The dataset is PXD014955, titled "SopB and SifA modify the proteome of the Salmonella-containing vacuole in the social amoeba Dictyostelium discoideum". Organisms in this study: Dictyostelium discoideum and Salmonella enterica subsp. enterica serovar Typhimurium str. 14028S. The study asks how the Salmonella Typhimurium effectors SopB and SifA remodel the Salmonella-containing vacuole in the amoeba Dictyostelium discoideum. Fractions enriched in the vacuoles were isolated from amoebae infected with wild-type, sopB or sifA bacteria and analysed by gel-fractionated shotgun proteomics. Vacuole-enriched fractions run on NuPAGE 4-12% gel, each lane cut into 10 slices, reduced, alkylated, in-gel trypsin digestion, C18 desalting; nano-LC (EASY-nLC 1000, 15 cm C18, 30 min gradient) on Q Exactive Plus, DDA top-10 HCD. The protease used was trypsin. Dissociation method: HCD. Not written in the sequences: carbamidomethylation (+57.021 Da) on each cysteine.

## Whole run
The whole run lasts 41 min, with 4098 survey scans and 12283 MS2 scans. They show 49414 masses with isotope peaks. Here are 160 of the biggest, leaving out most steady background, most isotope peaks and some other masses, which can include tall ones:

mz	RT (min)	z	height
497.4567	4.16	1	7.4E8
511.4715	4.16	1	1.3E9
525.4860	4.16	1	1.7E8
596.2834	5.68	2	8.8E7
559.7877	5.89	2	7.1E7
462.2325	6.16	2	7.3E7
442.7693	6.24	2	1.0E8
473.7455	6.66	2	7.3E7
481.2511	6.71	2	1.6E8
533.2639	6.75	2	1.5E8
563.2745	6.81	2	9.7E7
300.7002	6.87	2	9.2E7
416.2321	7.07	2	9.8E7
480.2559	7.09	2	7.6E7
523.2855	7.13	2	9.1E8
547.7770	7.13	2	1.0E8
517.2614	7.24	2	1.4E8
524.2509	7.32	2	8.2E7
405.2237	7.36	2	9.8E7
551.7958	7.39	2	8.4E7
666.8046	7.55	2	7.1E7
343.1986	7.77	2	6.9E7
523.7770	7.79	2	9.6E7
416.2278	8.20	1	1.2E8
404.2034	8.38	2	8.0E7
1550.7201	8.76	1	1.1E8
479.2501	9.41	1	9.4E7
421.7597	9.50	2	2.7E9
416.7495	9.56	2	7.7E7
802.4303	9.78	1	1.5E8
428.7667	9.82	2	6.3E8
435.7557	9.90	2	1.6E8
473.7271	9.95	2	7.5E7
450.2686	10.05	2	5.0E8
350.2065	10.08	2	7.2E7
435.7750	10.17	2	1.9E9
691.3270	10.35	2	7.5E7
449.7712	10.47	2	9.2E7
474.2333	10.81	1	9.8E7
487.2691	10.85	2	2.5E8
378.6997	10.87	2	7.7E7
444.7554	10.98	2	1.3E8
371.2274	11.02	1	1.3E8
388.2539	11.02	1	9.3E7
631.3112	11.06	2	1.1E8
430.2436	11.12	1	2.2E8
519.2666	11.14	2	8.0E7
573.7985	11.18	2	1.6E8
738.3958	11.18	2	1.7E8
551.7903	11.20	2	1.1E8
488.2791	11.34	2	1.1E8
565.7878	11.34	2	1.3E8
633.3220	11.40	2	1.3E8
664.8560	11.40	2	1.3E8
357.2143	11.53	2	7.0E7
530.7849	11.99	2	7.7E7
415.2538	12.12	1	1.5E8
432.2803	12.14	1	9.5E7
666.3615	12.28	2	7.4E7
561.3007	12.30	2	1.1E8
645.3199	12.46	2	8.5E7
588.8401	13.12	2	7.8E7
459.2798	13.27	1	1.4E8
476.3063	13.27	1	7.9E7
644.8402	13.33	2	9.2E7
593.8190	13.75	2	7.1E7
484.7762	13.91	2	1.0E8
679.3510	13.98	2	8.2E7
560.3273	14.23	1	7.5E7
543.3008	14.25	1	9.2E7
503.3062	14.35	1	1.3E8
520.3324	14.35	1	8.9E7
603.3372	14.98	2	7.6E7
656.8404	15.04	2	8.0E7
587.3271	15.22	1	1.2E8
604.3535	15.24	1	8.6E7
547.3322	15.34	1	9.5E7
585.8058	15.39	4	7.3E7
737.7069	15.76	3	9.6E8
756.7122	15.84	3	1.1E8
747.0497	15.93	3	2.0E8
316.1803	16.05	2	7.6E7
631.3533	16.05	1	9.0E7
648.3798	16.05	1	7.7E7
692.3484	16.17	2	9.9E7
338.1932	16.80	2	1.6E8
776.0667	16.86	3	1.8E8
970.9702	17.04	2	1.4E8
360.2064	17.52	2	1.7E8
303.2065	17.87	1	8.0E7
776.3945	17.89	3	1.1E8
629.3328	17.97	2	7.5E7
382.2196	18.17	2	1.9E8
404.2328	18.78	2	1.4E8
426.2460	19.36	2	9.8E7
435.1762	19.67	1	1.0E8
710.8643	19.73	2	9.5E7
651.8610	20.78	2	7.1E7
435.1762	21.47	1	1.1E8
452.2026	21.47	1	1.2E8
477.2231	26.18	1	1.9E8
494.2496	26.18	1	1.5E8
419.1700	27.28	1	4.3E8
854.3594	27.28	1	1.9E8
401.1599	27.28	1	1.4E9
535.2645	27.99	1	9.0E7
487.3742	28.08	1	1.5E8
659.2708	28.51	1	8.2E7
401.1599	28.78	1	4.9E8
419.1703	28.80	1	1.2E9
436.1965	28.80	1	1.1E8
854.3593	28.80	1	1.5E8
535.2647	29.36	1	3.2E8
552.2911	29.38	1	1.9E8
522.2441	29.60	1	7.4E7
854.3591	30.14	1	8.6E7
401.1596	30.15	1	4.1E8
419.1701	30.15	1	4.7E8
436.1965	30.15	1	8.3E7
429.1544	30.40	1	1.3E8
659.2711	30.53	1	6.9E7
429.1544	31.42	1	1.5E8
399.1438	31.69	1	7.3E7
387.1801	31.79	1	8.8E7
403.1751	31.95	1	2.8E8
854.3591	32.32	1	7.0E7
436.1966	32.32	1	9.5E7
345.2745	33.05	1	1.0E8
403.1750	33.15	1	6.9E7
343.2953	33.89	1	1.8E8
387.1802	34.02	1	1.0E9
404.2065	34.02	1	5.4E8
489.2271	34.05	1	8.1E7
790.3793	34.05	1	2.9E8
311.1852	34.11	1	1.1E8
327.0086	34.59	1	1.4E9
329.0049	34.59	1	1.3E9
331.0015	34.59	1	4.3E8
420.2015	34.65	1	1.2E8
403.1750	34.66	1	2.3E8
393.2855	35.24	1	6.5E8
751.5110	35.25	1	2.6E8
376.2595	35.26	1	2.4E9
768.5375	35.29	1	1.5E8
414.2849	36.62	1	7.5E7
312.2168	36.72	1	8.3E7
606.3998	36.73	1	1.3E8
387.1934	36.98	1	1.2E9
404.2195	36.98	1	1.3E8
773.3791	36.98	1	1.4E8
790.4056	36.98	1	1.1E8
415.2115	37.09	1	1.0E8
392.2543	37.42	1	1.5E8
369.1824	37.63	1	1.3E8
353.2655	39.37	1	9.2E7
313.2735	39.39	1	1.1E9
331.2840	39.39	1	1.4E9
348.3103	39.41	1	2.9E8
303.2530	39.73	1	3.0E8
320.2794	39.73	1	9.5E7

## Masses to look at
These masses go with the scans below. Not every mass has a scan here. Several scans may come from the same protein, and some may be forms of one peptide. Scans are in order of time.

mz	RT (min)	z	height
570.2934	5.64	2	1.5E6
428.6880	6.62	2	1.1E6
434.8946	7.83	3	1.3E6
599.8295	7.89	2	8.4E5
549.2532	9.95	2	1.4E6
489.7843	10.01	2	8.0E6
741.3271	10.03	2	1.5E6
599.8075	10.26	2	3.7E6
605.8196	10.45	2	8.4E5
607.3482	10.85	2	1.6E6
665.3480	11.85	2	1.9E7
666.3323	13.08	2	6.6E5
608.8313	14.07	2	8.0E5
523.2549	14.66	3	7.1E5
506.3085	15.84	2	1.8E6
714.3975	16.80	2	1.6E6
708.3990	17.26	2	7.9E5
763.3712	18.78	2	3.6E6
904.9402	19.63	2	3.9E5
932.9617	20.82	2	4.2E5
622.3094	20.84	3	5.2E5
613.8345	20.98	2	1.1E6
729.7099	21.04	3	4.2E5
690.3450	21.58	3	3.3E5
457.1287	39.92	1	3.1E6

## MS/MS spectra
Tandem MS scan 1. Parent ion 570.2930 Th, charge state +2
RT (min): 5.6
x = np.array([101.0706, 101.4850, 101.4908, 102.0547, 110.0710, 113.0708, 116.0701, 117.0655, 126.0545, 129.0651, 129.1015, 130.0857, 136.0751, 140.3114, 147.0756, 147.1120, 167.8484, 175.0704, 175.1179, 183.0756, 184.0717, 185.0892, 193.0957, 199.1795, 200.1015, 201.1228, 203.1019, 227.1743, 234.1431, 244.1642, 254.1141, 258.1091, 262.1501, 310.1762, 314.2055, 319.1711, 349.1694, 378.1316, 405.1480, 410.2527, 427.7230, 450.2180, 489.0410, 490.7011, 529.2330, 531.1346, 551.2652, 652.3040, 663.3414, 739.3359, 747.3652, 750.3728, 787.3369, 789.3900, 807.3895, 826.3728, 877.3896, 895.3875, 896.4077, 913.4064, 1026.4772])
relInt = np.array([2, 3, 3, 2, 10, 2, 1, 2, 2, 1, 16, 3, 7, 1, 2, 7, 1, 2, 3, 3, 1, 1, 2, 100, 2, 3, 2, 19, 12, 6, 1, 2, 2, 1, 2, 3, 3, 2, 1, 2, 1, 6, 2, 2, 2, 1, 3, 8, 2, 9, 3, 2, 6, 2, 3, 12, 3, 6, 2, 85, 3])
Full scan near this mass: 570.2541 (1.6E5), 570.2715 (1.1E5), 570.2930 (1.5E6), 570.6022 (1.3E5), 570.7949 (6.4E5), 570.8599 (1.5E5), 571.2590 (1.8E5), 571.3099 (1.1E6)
Sequence: LISSSTTTDSK, high
Protein: Actin-binding protein F (abpF, Q54ET6)
Peak identities: 129.1015 is y1-H2O; 130.0857 is y1-NH3; 147.0756 is internal SS-CO; 147.1120 is y1; 175.0704 is internal SS; 185.0892 is internal TT-H2O; 199.1795 is a2; 201.1228 is internal IS; 203.1019 is internal TT; 227.1743 is b2; 234.1431 is y2; 314.2055 is b3; 349.1694 is y3; 450.2180 is y4; 551.2652 is y5; 652.3040 is y6; 739.3359 is y7; 826.3728 is y8; 895.3875 is y9-H2O; 913.4064 is y9; 1026.4772 is y10

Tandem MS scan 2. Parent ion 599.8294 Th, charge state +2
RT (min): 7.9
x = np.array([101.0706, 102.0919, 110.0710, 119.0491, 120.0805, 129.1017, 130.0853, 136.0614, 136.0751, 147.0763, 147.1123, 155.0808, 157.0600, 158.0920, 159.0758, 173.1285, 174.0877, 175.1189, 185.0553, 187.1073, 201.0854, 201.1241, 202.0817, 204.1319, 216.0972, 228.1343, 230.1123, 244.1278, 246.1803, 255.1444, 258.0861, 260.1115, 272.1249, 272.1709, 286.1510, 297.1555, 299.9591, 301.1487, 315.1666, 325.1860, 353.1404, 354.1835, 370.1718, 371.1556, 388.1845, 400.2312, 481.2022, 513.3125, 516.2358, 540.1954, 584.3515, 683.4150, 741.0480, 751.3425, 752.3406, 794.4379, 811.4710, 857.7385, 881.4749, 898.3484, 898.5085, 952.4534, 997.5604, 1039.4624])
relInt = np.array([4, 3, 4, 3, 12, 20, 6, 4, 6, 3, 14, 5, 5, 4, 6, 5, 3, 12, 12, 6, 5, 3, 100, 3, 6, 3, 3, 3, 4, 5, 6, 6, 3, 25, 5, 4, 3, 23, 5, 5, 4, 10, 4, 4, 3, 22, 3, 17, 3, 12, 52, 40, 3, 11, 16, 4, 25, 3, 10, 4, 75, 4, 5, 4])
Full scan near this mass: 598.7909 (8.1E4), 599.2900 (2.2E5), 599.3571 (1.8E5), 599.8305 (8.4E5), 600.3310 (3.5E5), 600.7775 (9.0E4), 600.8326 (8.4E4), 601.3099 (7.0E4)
Sequence: SNVSQVAIQPR, high
Protein: Putative bifunctional amine oxidase DDB_G0291301 (DDB_G0291301, Q54EW2)
Peak identities: 101.0706 is Q immonium; 158.0920 is y1-NH3; 174.0877 is a2; 175.1189 is y1; 185.0553 is b2-NH3; 187.1073 is internal VS; 202.0817 is b2; 216.0972 is internal SQ; 228.1343 is internal QV; 255.1444 is y2-NH3; 272.1709 is y2; 297.1555 is internal VSQ-H2O; 301.1487 is b3; 315.1666 is internal VSQ; 370.1718 is b4-H2O; 371.1556 is b4-NH3; 388.1845 is b4; 400.2312 is y3; 513.3125 is y4; 516.2358 is b5; 584.3515 is y5; 683.4150 is y6; 794.4379 is y7-NH3; 811.4710 is y7; 881.4749 is y8-NH3; 898.5085 is y8; 997.5604 is y9

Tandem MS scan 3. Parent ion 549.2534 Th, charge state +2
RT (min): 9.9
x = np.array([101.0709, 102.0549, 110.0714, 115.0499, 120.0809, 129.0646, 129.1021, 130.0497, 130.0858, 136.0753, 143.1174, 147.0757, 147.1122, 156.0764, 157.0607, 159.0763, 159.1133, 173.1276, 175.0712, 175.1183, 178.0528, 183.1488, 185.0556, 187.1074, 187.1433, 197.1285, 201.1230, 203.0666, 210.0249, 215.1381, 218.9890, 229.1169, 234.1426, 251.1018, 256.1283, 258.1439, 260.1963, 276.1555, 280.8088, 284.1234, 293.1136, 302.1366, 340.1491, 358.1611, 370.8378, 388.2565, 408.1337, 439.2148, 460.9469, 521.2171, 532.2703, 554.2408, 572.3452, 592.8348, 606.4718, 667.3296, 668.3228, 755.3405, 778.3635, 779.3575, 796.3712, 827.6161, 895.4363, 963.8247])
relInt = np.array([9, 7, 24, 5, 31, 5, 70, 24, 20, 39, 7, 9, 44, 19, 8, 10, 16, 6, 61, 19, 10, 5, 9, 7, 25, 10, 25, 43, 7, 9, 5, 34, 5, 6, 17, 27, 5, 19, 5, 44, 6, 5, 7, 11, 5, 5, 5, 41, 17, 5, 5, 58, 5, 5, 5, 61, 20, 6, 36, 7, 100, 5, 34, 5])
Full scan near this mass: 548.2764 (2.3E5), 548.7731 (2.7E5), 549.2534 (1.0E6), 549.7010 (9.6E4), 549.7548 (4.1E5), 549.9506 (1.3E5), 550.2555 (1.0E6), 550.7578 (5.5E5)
Sequence: DSVEIDYEK, high
Protein: Actin-binding protein F (abpF, Q54ET6)
Peak identities: 102.0549 is E immonium; 129.1021 is y1-H2O; 130.0858 is y1-NH3; 136.0753 is Y immonium; 147.1122 is y1; 159.1133 is internal SV-CO; 175.0712 is a2; 185.0556 is b2-H2O; 187.1074 is internal SV; 201.1230 is internal VE-CO; 203.0666 is b2; 229.1169 is internal VE; 258.1439 is y2-H2O; 276.1555 is y2; 284.1234 is b3-H2O; 293.1136 is internal YE; 302.1366 is b3; 340.1491 is internal EID-H2O; 358.1611 is internal EID; 439.2148 is y3; 554.2408 is y4; 667.3296 is y5; 778.3635 is y6-H2O; 779.3575 is y6-NH3; 796.3712 is y6; 895.4363 is y7

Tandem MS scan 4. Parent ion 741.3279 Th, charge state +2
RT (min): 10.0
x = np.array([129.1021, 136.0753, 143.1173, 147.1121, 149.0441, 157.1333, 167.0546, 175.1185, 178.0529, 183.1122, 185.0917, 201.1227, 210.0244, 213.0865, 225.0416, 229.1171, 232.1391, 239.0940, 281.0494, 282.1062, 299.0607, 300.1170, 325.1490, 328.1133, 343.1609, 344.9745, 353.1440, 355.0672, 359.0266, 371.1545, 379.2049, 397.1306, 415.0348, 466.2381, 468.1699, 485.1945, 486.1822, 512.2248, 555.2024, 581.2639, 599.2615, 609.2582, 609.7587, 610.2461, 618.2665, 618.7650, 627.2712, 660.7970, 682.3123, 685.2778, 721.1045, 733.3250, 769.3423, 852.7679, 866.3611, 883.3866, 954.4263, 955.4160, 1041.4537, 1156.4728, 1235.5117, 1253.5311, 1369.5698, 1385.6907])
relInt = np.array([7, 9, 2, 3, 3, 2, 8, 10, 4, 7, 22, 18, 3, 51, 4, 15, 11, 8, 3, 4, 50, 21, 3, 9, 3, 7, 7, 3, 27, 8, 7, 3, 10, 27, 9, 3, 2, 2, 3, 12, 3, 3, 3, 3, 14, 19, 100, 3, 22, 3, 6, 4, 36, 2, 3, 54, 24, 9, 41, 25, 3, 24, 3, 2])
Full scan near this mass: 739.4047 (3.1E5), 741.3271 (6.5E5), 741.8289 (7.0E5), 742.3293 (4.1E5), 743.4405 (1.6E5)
Sequence: IDPDSANSTDSFGR, high
Protein: Uncharacterized protein (DDB_G0290085, Q54GL1)
Peak identities: 175.1185 is y1; 185.0917 is internal DP-CO; 201.1227 is a2; 213.0865 is internal DP; 229.1171 is b2; 232.1391 is y2; 282.1062 is internal PDS-H2O; 300.1170 is internal PDS; 328.1133 is internal DPD; 371.1545 is internal PDSA; 379.2049 is y3; 466.2381 is y4; 485.1945 is internal PDSAN; 512.2248 is y10-H2O 2+; 581.2639 is y5; 599.2615 is b6; 618.2665 is y12-H2O 2+; 618.7650 is y12-H2O 2+ iso1; 627.2712 is y12 2+; 682.3123 is y6; 769.3423 is y7; 866.3611 is y8-NH3; 883.3866 is y8; 954.4263 is y9; 1041.4537 is y10; 1156.4728 is y11; 1235.5117 is y12-H2O; 1253.5311 is y12

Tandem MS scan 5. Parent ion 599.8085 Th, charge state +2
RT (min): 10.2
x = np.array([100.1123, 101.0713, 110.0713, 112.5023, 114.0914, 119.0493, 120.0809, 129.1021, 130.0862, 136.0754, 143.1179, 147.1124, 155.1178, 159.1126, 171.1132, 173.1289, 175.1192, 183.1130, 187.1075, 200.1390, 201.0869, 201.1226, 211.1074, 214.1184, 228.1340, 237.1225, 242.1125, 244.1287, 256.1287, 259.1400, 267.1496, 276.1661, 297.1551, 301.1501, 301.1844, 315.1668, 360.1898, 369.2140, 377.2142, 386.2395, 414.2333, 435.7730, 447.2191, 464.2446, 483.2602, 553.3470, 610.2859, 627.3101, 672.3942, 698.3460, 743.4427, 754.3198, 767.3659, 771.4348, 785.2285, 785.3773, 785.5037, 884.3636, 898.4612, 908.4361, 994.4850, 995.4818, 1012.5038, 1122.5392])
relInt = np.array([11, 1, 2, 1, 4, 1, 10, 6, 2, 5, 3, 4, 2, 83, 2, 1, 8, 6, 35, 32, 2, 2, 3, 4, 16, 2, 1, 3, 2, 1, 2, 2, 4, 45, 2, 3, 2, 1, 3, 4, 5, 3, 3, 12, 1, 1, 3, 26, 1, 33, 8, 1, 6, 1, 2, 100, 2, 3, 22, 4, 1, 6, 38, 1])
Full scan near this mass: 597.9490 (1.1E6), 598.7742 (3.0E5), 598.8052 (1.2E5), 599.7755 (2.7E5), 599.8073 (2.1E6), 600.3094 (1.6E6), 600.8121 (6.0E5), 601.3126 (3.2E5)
Sequence: SVNLSAYSTTR, high
Protein: Actin-binding protein F (abpF, Q54ET6)
Peak identities: 136.0754 is Y immonium; 159.1126 is a2; 173.1289 is internal LS-CO; 175.1192 is y1; 183.1130 is internal LS-H2O; 187.1075 is b2; 200.1390 is internal NL-CO; 201.1226 is internal LS; 214.1184 is internal VN; 228.1340 is internal NL; 259.1400 is y2-NH3; 276.1661 is y2; 297.1551 is internal NLS-H2O; 301.1501 is b3; 315.1668 is internal NLS; 360.1898 is y3-NH3; 377.2142 is y3; 386.2395 is a4; 414.2333 is b4; 447.2191 is y4-NH3; 464.2446 is y4; 483.2602 is b5-H2O; 610.2859 is y5-NH3; 627.3101 is y5; 698.3460 is y6; 767.3659 is y7-H2O; 785.3773 is y7; 898.4612 is y8; 994.4850 is y9-H2O; 995.4818 is y9-NH3; 1012.5038 is y9

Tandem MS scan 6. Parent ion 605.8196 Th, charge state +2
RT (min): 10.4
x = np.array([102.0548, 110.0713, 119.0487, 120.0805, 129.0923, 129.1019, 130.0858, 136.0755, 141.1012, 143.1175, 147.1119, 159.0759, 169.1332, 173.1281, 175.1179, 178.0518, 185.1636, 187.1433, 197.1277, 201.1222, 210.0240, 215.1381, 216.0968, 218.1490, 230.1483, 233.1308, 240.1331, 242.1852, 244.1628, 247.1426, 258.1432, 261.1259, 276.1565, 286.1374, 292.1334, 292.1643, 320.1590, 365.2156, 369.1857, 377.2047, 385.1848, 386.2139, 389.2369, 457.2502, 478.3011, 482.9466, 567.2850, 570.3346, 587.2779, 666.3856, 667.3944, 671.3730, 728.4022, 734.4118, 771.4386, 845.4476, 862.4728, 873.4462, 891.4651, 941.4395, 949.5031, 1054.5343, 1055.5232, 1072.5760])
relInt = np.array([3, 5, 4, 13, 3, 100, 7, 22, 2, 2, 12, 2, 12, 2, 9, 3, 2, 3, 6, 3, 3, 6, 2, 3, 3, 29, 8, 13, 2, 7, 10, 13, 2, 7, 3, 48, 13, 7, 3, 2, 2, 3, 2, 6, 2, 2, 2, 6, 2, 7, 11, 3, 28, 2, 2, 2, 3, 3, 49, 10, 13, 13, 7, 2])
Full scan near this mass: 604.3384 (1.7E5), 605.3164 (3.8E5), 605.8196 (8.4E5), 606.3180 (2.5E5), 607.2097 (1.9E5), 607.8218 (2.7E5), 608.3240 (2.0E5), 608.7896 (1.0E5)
Sequence: M[+15.9949]LSQQQIFAK as its M+1 isotope, fairly high
Protein: EF-hand domain-containing protein (DDB_G0270902, Q55DH9)
Peak identities: 120.0805 is F immonium; 129.1019 is y1-H2O; 130.0858 is y1-NH3; 147.1119 is y1; 197.1277 is b2-CH4SO; 201.1222 is y2-NH3; 218.1490 is y2; 233.1308 is a2; 261.1259 is b2; 320.1590 is a3; 365.2156 is y3; 478.3011 is y4; 734.4118 is y6; 845.4476 is y7-NH3; 862.4728 is y7; 949.5031 is y8

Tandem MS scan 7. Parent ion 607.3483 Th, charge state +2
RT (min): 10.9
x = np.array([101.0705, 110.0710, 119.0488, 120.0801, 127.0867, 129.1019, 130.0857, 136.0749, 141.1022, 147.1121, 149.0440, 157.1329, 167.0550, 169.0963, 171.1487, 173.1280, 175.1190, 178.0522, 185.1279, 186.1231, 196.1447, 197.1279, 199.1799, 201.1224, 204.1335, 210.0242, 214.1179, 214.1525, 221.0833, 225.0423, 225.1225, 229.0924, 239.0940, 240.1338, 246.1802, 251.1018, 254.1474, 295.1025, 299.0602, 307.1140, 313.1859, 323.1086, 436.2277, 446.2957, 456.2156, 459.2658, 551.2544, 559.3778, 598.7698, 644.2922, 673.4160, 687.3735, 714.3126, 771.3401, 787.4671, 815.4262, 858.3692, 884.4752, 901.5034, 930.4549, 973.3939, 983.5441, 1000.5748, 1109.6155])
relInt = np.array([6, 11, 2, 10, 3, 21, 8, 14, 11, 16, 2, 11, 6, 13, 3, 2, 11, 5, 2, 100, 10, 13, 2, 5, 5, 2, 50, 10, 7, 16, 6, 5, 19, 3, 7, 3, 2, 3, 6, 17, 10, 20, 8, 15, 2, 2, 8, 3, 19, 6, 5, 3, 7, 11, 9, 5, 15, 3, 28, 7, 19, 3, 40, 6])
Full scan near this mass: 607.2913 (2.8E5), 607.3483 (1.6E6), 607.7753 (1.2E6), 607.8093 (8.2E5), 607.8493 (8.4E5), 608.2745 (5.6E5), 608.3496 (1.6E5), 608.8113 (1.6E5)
Sequence: NVVNNNISIVK, high
Protein: Uncharacterized protein (DDB_G0290085, Q54GL1)
Peak identities: 129.1019 is y1-H2O; 130.0857 is y1-NH3; 147.1121 is y1; 173.1280 is internal IS-CO; 186.1231 is a2; 201.1224 is internal IS; 214.1179 is b2; 229.0924 is internal NN; 246.1802 is y2; 313.1859 is b3; 446.2957 is y4; 456.2156 is internal NNNI; 559.3778 is y5; 673.4160 is y6; 787.4671 is y7; 884.4752 is y8-NH3; 901.5034 is y8; 983.5441 is y9-NH3; 1000.5748 is y9

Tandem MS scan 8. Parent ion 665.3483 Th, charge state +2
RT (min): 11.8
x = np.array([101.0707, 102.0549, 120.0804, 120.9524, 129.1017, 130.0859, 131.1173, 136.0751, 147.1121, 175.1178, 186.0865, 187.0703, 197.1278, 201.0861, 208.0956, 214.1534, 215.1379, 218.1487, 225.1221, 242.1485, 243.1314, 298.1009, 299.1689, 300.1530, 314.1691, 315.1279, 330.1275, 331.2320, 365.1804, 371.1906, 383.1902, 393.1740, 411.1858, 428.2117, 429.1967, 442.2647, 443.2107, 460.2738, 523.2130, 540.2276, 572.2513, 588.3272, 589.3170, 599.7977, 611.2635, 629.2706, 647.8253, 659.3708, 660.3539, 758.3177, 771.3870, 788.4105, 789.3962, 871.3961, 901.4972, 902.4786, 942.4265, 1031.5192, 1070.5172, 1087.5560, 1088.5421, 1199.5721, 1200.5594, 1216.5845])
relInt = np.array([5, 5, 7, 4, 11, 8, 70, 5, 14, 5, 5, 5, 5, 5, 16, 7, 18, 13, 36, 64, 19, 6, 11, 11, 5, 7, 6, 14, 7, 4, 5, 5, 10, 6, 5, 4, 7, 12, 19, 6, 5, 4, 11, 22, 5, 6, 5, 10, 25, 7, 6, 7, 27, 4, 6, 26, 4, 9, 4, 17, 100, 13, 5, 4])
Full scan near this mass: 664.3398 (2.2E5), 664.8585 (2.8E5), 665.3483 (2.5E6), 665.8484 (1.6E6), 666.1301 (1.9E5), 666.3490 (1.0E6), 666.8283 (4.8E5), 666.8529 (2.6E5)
Sequence: LQEIDDQVLEK, fairly high
Protein: RBR-type E3 ubiquitin transferase (cnrK, Q54DM8)
Peak identities: 101.0707 is Q immonium; 102.0549 is E immonium; 129.1017 is y1-H2O; 130.0859 is y1-NH3; 147.1121 is y1; 214.1534 is a2; 225.1221 is b2-NH3; 242.1485 is b2; 371.1906 is b3; 599.7977 is y10-H2O 2+; 1088.5421 is y9; 1199.5721 is y10-NH3
Likely also present: LQGELEAEQLAK, 2+, precursor 664.86. Ions: 218.1487 is y2; 299.1689 is b3; 331.2320 is y3; 428.2117 is b4; 659.3708 is y6; 788.4105 is y7; 901.4972 is y8; 1087.5560 is y10

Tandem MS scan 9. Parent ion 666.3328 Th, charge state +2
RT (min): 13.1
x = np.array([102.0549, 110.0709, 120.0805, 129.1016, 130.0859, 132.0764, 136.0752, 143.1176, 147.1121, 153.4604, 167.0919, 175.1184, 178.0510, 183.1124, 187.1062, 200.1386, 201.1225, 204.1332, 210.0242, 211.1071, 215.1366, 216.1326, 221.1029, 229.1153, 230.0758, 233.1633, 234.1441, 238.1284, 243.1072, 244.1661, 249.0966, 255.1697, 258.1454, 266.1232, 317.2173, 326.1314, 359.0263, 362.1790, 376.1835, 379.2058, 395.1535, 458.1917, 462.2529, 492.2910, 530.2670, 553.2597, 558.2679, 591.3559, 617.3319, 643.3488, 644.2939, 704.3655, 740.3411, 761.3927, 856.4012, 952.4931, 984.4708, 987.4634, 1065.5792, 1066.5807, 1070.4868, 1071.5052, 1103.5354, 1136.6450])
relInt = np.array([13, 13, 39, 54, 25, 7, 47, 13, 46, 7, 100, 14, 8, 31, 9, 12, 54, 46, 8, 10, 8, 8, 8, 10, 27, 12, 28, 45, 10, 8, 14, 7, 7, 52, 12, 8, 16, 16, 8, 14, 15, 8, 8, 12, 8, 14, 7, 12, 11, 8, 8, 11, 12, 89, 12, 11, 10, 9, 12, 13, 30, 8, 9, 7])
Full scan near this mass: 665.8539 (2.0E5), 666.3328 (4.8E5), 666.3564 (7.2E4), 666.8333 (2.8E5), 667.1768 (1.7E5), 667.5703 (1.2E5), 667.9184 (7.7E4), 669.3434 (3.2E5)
Sequence: EVDNIGSGGWIGK, high
Protein: Uncharacterized protein (DDB_G0290085, Q54GL1)
Peak identities: 102.0549 is a1; 129.1016 is y1-H2O; 130.0859 is y1-NH3; 147.1121 is y1; 187.1062 is y2-NH3; 201.1225 is a2; 204.1332 is y2; 211.1071 is b2-H2O; 229.1153 is b2; 258.1454 is internal IGS; 317.2173 is y3; 326.1314 is b3-H2O; 458.1917 is b4; 553.2597 is b5-H2O; 617.3319 is y6; 704.3655 is y7; 761.3927 is y8; 1103.5354 is y11

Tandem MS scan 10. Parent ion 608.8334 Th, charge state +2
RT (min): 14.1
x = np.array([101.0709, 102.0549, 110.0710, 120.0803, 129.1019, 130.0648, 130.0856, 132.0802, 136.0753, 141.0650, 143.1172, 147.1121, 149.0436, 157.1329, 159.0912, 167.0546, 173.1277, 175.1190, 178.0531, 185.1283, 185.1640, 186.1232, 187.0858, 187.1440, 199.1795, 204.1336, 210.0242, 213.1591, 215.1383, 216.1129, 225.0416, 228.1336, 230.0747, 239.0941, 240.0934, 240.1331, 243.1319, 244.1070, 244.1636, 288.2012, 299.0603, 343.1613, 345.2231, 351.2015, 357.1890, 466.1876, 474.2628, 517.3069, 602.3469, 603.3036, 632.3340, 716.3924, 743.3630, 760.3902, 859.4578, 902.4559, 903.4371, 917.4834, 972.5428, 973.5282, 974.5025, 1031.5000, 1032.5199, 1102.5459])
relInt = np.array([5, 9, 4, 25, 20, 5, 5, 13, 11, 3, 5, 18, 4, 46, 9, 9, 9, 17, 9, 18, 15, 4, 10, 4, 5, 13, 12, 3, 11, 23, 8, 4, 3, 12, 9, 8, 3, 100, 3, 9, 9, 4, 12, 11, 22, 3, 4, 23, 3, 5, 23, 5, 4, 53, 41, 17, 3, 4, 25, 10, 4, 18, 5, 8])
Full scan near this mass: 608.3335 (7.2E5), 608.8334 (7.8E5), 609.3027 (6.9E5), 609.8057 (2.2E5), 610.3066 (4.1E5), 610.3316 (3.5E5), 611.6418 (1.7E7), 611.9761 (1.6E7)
Sequence: GWLVQDTQIR as its M+1 isotope, fairly high
Protein: Uncharacterized protein (DDB_G0290085, Q54GL1)
Peak identities: 101.0709 is Q immonium; 159.0912 is W immonium; 175.1190 is y1; 185.1640 is internal LV-CO; 213.1591 is internal LV; 216.1129 is a2; 228.1336 is internal VQ; 244.1070 is b2; 288.2012 is y2; 343.1613 is internal VQD; 357.1890 is b3; 517.3069 is y4; 632.3340 is y5; 743.3630 is y6-NH3; 760.3902 is y6; 859.4578 is y7; 972.5428 is y8

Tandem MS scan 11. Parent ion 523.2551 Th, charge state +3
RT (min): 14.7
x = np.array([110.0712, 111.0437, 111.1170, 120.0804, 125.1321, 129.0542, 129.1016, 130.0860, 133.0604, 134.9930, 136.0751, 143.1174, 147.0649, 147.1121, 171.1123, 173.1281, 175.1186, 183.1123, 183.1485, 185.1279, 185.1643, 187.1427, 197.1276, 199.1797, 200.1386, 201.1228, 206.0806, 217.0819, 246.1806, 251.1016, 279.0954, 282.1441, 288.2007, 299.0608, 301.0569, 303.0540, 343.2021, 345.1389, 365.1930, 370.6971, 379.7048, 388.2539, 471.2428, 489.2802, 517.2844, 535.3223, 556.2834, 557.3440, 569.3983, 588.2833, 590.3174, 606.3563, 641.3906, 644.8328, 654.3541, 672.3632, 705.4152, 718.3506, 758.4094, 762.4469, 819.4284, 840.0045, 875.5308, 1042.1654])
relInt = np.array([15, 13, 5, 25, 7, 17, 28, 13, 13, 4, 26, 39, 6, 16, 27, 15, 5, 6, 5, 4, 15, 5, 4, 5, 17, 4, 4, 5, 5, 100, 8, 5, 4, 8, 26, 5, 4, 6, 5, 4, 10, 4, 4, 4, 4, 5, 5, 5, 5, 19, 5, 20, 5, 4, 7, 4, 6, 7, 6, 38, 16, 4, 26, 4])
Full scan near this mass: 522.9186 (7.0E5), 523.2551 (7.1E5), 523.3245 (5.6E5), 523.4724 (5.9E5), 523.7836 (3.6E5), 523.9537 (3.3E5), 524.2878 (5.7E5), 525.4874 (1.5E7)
Sequence: DYLSEQIHSLSM[+15.9949]K as its M+1 isotope, low
Protein: Actin-binding protein F (abpF, Q54ET6), if the peptide is right
Peak identities: 110.0712 is H immonium; 129.1016 is y1-H2O; 130.0860 is y1-NH3; 136.0751 is Y immonium; 147.1121 is y1; 251.1016 is a2; 279.0954 is b2; 282.1441 is y5-H2O 2+; 345.1389 is internal SEQ; 471.2428 is y8-H2O 2+; 556.2834 is y10-CH4SO 2+; 588.2833 is y10 2+; 644.8328 is y11 2+; 654.3541 is y6-CH4SO; 718.3506 is y6

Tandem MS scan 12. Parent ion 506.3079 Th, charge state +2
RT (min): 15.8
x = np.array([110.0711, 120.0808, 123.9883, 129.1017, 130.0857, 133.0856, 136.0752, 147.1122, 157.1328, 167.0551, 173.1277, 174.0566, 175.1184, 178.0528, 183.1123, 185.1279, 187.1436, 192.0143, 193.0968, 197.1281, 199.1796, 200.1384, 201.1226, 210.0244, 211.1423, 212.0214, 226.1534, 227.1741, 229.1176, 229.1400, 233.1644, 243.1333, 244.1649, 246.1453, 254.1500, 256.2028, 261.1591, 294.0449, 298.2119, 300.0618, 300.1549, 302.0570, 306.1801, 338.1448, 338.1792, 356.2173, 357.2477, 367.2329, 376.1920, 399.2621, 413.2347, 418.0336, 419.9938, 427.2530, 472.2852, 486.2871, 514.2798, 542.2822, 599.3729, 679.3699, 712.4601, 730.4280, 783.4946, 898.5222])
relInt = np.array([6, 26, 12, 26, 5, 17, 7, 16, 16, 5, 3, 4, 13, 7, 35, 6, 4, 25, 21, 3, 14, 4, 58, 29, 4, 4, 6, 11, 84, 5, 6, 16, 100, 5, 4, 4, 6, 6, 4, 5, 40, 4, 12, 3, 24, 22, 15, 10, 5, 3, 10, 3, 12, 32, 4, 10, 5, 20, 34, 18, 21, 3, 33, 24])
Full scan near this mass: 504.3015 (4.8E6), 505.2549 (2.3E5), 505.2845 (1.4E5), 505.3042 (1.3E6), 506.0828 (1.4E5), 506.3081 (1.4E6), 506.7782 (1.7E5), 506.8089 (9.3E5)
Sequence: LDALLEIPK, high
Protein: Actin-binding protein F (abpF, Q54ET6)
Peak identities: 129.1017 is y1-H2O; 130.0857 is y1-NH3; 147.1122 is y1; 157.1328 is internal AL-CO; 185.1279 is internal AL; 199.1796 is internal LL-CO; 201.1226 is a2; 211.1423 is internal IP; 226.1534 is y2-H2O; 227.1741 is internal LL; 229.1176 is b2; 243.1333 is internal LE; 244.1649 is y2; 298.2119 is internal ALL; 300.1549 is b3; 356.2173 is internal LLE; 357.2477 is y3; 413.2347 is b4; 427.2530 is internal ALLE; 486.2871 is y4; 599.3729 is y5; 712.4601 is y6; 783.4946 is y7; 898.5222 is y8

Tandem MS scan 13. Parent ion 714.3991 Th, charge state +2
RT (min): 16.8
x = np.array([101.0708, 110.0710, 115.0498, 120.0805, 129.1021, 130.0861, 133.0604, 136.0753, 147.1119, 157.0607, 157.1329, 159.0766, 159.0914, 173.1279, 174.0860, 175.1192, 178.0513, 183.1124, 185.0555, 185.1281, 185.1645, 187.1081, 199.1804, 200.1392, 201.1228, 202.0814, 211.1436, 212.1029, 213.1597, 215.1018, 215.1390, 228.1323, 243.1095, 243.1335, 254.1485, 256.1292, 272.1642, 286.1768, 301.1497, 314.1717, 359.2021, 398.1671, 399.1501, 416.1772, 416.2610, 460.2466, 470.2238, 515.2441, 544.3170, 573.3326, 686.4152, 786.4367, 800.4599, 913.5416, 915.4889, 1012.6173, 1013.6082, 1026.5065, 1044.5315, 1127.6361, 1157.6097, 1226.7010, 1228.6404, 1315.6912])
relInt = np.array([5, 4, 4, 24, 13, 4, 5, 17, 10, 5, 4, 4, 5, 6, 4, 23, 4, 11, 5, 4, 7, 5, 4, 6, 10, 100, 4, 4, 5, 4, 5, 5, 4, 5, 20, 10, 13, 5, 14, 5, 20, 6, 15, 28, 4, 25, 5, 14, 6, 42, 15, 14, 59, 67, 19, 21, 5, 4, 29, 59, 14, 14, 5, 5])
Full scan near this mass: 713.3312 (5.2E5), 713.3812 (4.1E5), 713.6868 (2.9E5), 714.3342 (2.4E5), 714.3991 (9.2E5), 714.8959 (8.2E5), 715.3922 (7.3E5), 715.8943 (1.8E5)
Sequence: SNVDVINIITSPR, high
Protein: PDZ domain-containing protein (sort1, Q54GL5)
Peak identities: 174.0860 is a2; 175.1192 is y1; 185.0555 is b2-NH3; 185.1645 is internal VI-CO; 187.1081 is internal VD-CO; 200.1392 is internal IN-CO; 202.0814 is b2; 213.1597 is internal VI; 215.1018 is internal VD; 215.1390 is internal IT; 228.1323 is internal IN; 301.1497 is b3; 314.1717 is internal VDV; 359.2021 is y3; 398.1671 is b4-H2O; 399.1501 is b4-NH3; 416.1772 is b4; 460.2466 is y4; 515.2441 is b5; 573.3326 is y5; 686.4152 is y6; 800.4599 is y7; 913.5416 is y8; 1012.6173 is y9; 1127.6361 is y10; 1226.7010 is y11

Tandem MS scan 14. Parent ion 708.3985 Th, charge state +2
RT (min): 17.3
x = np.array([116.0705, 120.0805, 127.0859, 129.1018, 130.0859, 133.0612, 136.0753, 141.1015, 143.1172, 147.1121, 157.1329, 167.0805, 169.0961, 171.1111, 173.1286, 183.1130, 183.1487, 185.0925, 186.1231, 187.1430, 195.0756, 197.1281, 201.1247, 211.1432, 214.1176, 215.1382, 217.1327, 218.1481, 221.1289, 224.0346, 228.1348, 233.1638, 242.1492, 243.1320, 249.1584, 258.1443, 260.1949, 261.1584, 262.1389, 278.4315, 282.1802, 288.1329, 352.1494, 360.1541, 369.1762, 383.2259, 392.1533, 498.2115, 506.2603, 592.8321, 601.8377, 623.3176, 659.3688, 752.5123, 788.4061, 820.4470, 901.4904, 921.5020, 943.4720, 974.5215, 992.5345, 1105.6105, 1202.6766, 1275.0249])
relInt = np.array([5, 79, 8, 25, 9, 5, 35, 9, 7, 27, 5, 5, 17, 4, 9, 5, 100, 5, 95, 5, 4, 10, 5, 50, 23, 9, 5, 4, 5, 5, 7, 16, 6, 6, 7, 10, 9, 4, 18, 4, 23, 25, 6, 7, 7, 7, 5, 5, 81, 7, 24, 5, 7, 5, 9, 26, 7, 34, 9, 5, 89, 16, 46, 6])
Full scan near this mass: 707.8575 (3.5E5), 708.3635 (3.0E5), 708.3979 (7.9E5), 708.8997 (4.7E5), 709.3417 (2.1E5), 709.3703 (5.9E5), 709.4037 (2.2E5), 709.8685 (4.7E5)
Sequence: NVPIATGFNIEIK, high
Protein: Uncharacterized protein (DDB_G0290085, Q54GL1)
Peak identities: 120.0805 is F immonium; 129.1018 is y1-H2O; 130.0859 is y1-NH3; 147.1121 is y1; 183.1487 is internal PI-CO; 186.1231 is a2; 197.1281 is internal VP; 211.1432 is internal PI; 214.1176 is b2; 215.1382 is internal IE-CO; 228.1348 is internal NI; 243.1320 is internal IE; 260.1949 is y2; 282.1802 is internal PIA; 383.2259 is internal PIAT; 592.8321 is y11-H2O 2+; 601.8377 is y11 2+; 820.4470 is y7; 921.5020 is y8; 974.5215 is y9-H2O; 992.5345 is y9; 1105.6105 is y10; 1202.6766 is y11

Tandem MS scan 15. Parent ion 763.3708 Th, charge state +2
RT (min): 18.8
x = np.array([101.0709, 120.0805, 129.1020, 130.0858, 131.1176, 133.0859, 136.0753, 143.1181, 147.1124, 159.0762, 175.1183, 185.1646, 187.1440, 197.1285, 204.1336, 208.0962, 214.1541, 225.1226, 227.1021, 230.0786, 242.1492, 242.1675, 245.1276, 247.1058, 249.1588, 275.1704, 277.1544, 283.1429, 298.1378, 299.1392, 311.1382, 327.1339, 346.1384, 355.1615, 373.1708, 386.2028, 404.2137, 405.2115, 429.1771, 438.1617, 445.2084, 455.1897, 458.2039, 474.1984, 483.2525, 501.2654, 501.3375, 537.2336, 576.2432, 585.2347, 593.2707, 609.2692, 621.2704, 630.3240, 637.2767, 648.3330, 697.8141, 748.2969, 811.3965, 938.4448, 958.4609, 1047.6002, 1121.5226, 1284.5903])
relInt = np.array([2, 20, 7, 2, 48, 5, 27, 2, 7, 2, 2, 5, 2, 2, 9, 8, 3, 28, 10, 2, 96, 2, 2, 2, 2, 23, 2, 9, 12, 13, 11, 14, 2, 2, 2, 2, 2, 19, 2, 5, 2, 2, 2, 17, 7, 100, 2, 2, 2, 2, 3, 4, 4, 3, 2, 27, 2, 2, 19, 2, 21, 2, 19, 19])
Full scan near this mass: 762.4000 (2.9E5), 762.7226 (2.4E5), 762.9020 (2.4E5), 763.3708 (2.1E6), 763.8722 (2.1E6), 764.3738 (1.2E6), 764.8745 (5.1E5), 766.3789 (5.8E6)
Sequence: LQYYFYFPEAGK, high
Protein: Actin-binding protein F (abpF, Q54ET6)
Peak identities: 101.0709 is Q immonium; 120.0805 is F immonium; 129.1020 is y1-H2O; 130.0858 is y1-NH3; 136.0753 is Y immonium; 147.1124 is y1; 204.1336 is y2; 214.1541 is a2; 225.1226 is b2-NH3; 227.1021 is internal PE; 242.1492 is b2; 245.1276 is internal FP; 275.1704 is y3; 283.1429 is internal YF-CO; 298.1378 is internal PEA; 299.1392 is internal YY-CO; 311.1382 is internal YF; 327.1339 is internal YY; 355.1615 is internal PEAG; 386.2028 is y4-H2O; 404.2137 is y4; 405.2115 is b3; 445.2084 is internal FPEA; 455.1897 is internal QYY; 458.2039 is internal FYF; 474.1984 is internal YYF; 483.2525 is y5-H2O; 501.2654 is y5; 537.2336 is internal YFPE; 621.2704 is internal YFYF; 630.3240 is y6-H2O; 648.3330 is y6; 811.3965 is y7; 958.4609 is y8; 1121.5226 is y9; 1284.5903 is y10

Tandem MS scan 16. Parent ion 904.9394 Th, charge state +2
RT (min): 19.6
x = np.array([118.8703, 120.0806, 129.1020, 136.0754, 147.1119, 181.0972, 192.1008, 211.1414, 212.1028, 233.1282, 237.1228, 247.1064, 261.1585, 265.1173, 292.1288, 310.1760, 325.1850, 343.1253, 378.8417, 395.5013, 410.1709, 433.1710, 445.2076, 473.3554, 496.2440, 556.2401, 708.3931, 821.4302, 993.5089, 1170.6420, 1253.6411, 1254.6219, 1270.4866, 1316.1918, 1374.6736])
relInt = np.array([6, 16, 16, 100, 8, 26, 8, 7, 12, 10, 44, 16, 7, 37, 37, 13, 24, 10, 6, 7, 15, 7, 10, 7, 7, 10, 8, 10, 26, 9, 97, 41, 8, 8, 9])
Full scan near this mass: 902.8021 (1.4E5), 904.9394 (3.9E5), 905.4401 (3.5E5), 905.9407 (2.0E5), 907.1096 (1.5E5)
Sequence: YTYQPYGDLLDAVYK, fairly high
Protein: Putative bifunctional amine oxidase DDB_G0291301 (DDB_G0291301, Q54EW2)
Peak identities: 129.1020 is y1-H2O; 136.0754 is Y immonium; 147.1119 is y1; 237.1228 is a2; 247.1064 is b2-H2O; 265.1173 is b2; 292.1288 is internal YQ; 310.1760 is y2; 410.1709 is b3-H2O; 433.1710 is internal PYGD; 556.2401 is b4; 708.3931 is y6; 1253.6411 is y11

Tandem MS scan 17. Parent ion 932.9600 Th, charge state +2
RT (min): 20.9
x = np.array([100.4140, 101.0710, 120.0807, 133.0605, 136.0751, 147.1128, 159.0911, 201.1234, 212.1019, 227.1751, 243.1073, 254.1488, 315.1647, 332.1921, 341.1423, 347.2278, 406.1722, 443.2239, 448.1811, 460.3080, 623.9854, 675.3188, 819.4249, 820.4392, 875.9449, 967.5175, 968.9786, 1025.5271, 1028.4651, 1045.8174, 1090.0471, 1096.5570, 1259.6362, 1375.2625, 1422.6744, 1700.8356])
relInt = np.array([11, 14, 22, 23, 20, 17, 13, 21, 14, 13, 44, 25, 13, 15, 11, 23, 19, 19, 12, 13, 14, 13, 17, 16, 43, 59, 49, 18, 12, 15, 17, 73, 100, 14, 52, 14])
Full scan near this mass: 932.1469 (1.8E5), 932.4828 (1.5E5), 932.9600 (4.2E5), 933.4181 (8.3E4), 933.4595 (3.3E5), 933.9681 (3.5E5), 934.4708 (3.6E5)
Sequence: LSNQYYEFCSLLSLK, high
Protein: Actin-binding protein F (abpF, Q54ET6)
Peak identities: 101.0710 is Q immonium; 120.0807 is F immonium; 136.0751 is Y immonium; 147.1128 is y1; 201.1234 is b2; 227.1751 is internal LL; 243.1073 is internal NQ; 315.1647 is b3; 347.2278 is y3; 406.1722 is internal NQY; 443.2239 is b4; 460.3080 is y4; 967.5175 is y8; 1096.5570 is y9; 1259.6362 is y10; 1422.6744 is y11

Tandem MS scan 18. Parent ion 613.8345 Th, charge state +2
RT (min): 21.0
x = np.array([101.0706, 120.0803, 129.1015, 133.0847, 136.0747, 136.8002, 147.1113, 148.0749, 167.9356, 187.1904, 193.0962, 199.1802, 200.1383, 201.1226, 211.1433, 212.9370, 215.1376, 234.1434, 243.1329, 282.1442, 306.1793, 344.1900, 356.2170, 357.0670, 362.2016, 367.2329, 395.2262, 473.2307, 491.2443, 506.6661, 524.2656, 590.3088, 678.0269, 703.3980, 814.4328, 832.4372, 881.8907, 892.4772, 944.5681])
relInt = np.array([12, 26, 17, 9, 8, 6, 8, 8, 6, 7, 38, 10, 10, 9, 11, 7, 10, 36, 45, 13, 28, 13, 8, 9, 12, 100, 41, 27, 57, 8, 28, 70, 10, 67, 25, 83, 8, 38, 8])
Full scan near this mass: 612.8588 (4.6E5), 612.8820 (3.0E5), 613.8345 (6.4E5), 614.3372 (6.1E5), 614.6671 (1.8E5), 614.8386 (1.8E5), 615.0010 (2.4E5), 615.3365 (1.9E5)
Sequence: [-17.0265]-QGLIELVEQSK, high
Protein: EF-hand domain-containing protein (DDB_G0270902, Q55DH9)
Peak identities: 101.0706 is Q immonium; 129.1015 is y1-H2O; 147.1113 is y1; 215.1376 is internal IE-CO; 234.1434 is y2; 243.1329 is internal IE; 282.1442 is b3; 344.1900 is y3-H2O; 356.2170 is internal LIE; 362.2016 is y3; 367.2329 is a4; 395.2262 is b4; 473.2307 is y4-H2O; 491.2443 is y4; 524.2656 is b5; 590.3088 is y5; 703.3980 is y6; 814.4328 is y7-H2O; 832.4372 is y7

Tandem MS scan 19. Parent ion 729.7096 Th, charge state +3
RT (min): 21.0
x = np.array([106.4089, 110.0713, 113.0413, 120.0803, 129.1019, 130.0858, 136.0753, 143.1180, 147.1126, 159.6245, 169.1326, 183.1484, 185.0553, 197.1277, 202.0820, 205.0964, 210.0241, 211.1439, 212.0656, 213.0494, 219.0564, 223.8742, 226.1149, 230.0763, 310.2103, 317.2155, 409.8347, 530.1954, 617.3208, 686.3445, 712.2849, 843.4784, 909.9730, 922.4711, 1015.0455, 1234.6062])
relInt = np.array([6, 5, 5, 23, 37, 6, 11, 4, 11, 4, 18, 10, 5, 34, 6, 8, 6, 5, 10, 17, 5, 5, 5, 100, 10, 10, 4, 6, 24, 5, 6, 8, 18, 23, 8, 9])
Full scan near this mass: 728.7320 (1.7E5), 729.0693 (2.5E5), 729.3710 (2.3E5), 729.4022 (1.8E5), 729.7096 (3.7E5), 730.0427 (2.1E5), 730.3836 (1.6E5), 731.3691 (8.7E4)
Sequence: DNIPVIYHDFEILGQDGIK as its M+1 isotope, fairly high
Protein: Uncharacterized protein (DDB_G0290085, Q54GL1)
Peak identities: 110.0713 is H immonium; 120.0803 is F immonium; 129.1019 is y1-H2O; 130.0858 is y1-NH3; 136.0753 is Y immonium; 147.1126 is y1; 169.1326 is internal PV-CO; 183.1484 is internal IP-CO; 197.1277 is internal PV; 202.0820 is a2; 211.1439 is internal IP; 212.0656 is b2-H2O; 213.0494 is b2-NH3; 230.0763 is b2; 310.2103 is internal IPV; 317.2155 is y3; 617.3208 is y6; 686.3445 is y12 2+; 843.4784 is y8; 922.4711 is y16 2+; 1234.6062 is y11

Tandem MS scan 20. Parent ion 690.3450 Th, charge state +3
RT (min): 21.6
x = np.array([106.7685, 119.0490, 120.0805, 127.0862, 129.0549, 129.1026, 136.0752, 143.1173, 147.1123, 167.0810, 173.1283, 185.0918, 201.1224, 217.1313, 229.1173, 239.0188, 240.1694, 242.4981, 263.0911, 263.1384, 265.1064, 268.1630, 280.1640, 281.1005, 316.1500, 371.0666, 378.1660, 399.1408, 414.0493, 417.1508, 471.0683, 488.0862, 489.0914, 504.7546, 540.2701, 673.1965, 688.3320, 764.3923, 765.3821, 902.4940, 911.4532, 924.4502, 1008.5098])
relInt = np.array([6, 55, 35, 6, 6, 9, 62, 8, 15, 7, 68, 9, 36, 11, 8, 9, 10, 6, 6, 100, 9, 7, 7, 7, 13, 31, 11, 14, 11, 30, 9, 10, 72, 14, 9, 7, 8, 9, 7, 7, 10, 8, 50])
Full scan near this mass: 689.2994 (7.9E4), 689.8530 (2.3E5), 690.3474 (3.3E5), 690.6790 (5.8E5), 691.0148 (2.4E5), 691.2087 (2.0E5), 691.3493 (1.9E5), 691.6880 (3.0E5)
Sequence: SIDAPSIYVDPFENNFIK, fairly high
Protein: Actin-binding protein F (abpF, Q54ET6)
Peak identities: 120.0805 is F immonium; 129.1026 is y1-H2O; 136.0752 is Y immonium; 147.1123 is y1; 173.1283 is a2; 201.1224 is b2; 316.1500 is b3; 378.1660 is internal YVD; 504.7546 is y8 2+; 764.3923 is y6; 911.4532 is y7; 1008.5098 is y8

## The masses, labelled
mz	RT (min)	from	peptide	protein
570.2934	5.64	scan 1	LISSSTTTDSK	abpF
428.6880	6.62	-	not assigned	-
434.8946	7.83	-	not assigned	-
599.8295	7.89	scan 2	SNVSQVAIQPR	DDB_G0291301
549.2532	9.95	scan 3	DSVEIDYEK	abpF
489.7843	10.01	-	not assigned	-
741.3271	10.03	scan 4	IDPDSANSTDSFGR	Uncharacterized protein (Q54GL1)
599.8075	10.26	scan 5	SVNLSAYSTTR	abpF
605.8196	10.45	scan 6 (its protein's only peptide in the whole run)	M[+15.9949]LSQQQIFAK as its M+1 isotope	EF-hand domain-containing protein (Q55DH9) (rests on one peptide)
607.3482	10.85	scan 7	NVVNNNISIVK	Uncharacterized protein (Q54GL1)
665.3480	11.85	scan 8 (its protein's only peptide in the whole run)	LQEIDDQVLEK	cnrK (rests on one peptide)
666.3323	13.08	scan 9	EVDNIGSGGWIGK	Uncharacterized protein (Q54GL1)
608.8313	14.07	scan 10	GWLVQDTQIR as its M+1 isotope	Uncharacterized protein (Q54GL1)
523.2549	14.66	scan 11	DYLSEQIHSLSM[+15.9949]K as its M+1 isotope (uncertain)	abpF, if the peptide is right
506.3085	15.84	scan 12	LDALLEIPK	abpF
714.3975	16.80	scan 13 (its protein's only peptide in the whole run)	SNVDVINIITSPR	sort1 (rests on one peptide)
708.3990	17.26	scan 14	NVPIATGFNIEIK	Uncharacterized protein (Q54GL1)
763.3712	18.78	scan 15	LQYYFYFPEAGK	abpF
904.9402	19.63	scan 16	YTYQPYGDLLDAVYK	DDB_G0291301
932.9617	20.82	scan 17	LSNQYYEFCSLLSLK	abpF
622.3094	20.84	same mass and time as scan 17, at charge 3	LSNQYYEFCSLLSLK	abpF
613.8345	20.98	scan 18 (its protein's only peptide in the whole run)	[-17.0265]-QGLIELVEQSK	EF-hand domain-containing protein (Q55DH9) (rests on one peptide)
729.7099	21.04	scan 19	DNIPVIYHDFEILGQDGIK as its M+1 isotope	Uncharacterized protein (Q54GL1)
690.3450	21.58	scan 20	SIDAPSIYVDPFENNFIK	abpF
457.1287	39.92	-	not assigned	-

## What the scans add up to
- Scans 1, 3, 5, 12, 15, 17 and 20: 7 peptides of Actin-binding protein F (abpF, Q54ET6). These scans cover residues 1665-1673, 1689-1711, 1832-1849, 1875-1889, 1930-1940 and 2150-2158 of its 2364 residues. Scan 11 may belong here too.
- Scans 2 and 16: 2 peptides of Putative bifunctional amine oxidase DDB_G0291301 (DDB_G0291301, Q54EW2). These scans cover residues 646-660 and 1050-1060 of its 1080 residues.
- Scans 4, 7, 9, 10, 14 and 19: 6 peptides of Uncharacterized protein (DDB_G0290085, Q54GL1). These scans cover residues 414-424, 623-636, 928-940, 1011-1020, 1222-1240 and 1381-1393 of its 1560 residues.
- Scans 6 and 18: 2 peptides of EF-hand domain-containing protein (DDB_G0270902, Q55DH9). These scans cover residues 723-733 and 919-928 of its 1209 residues.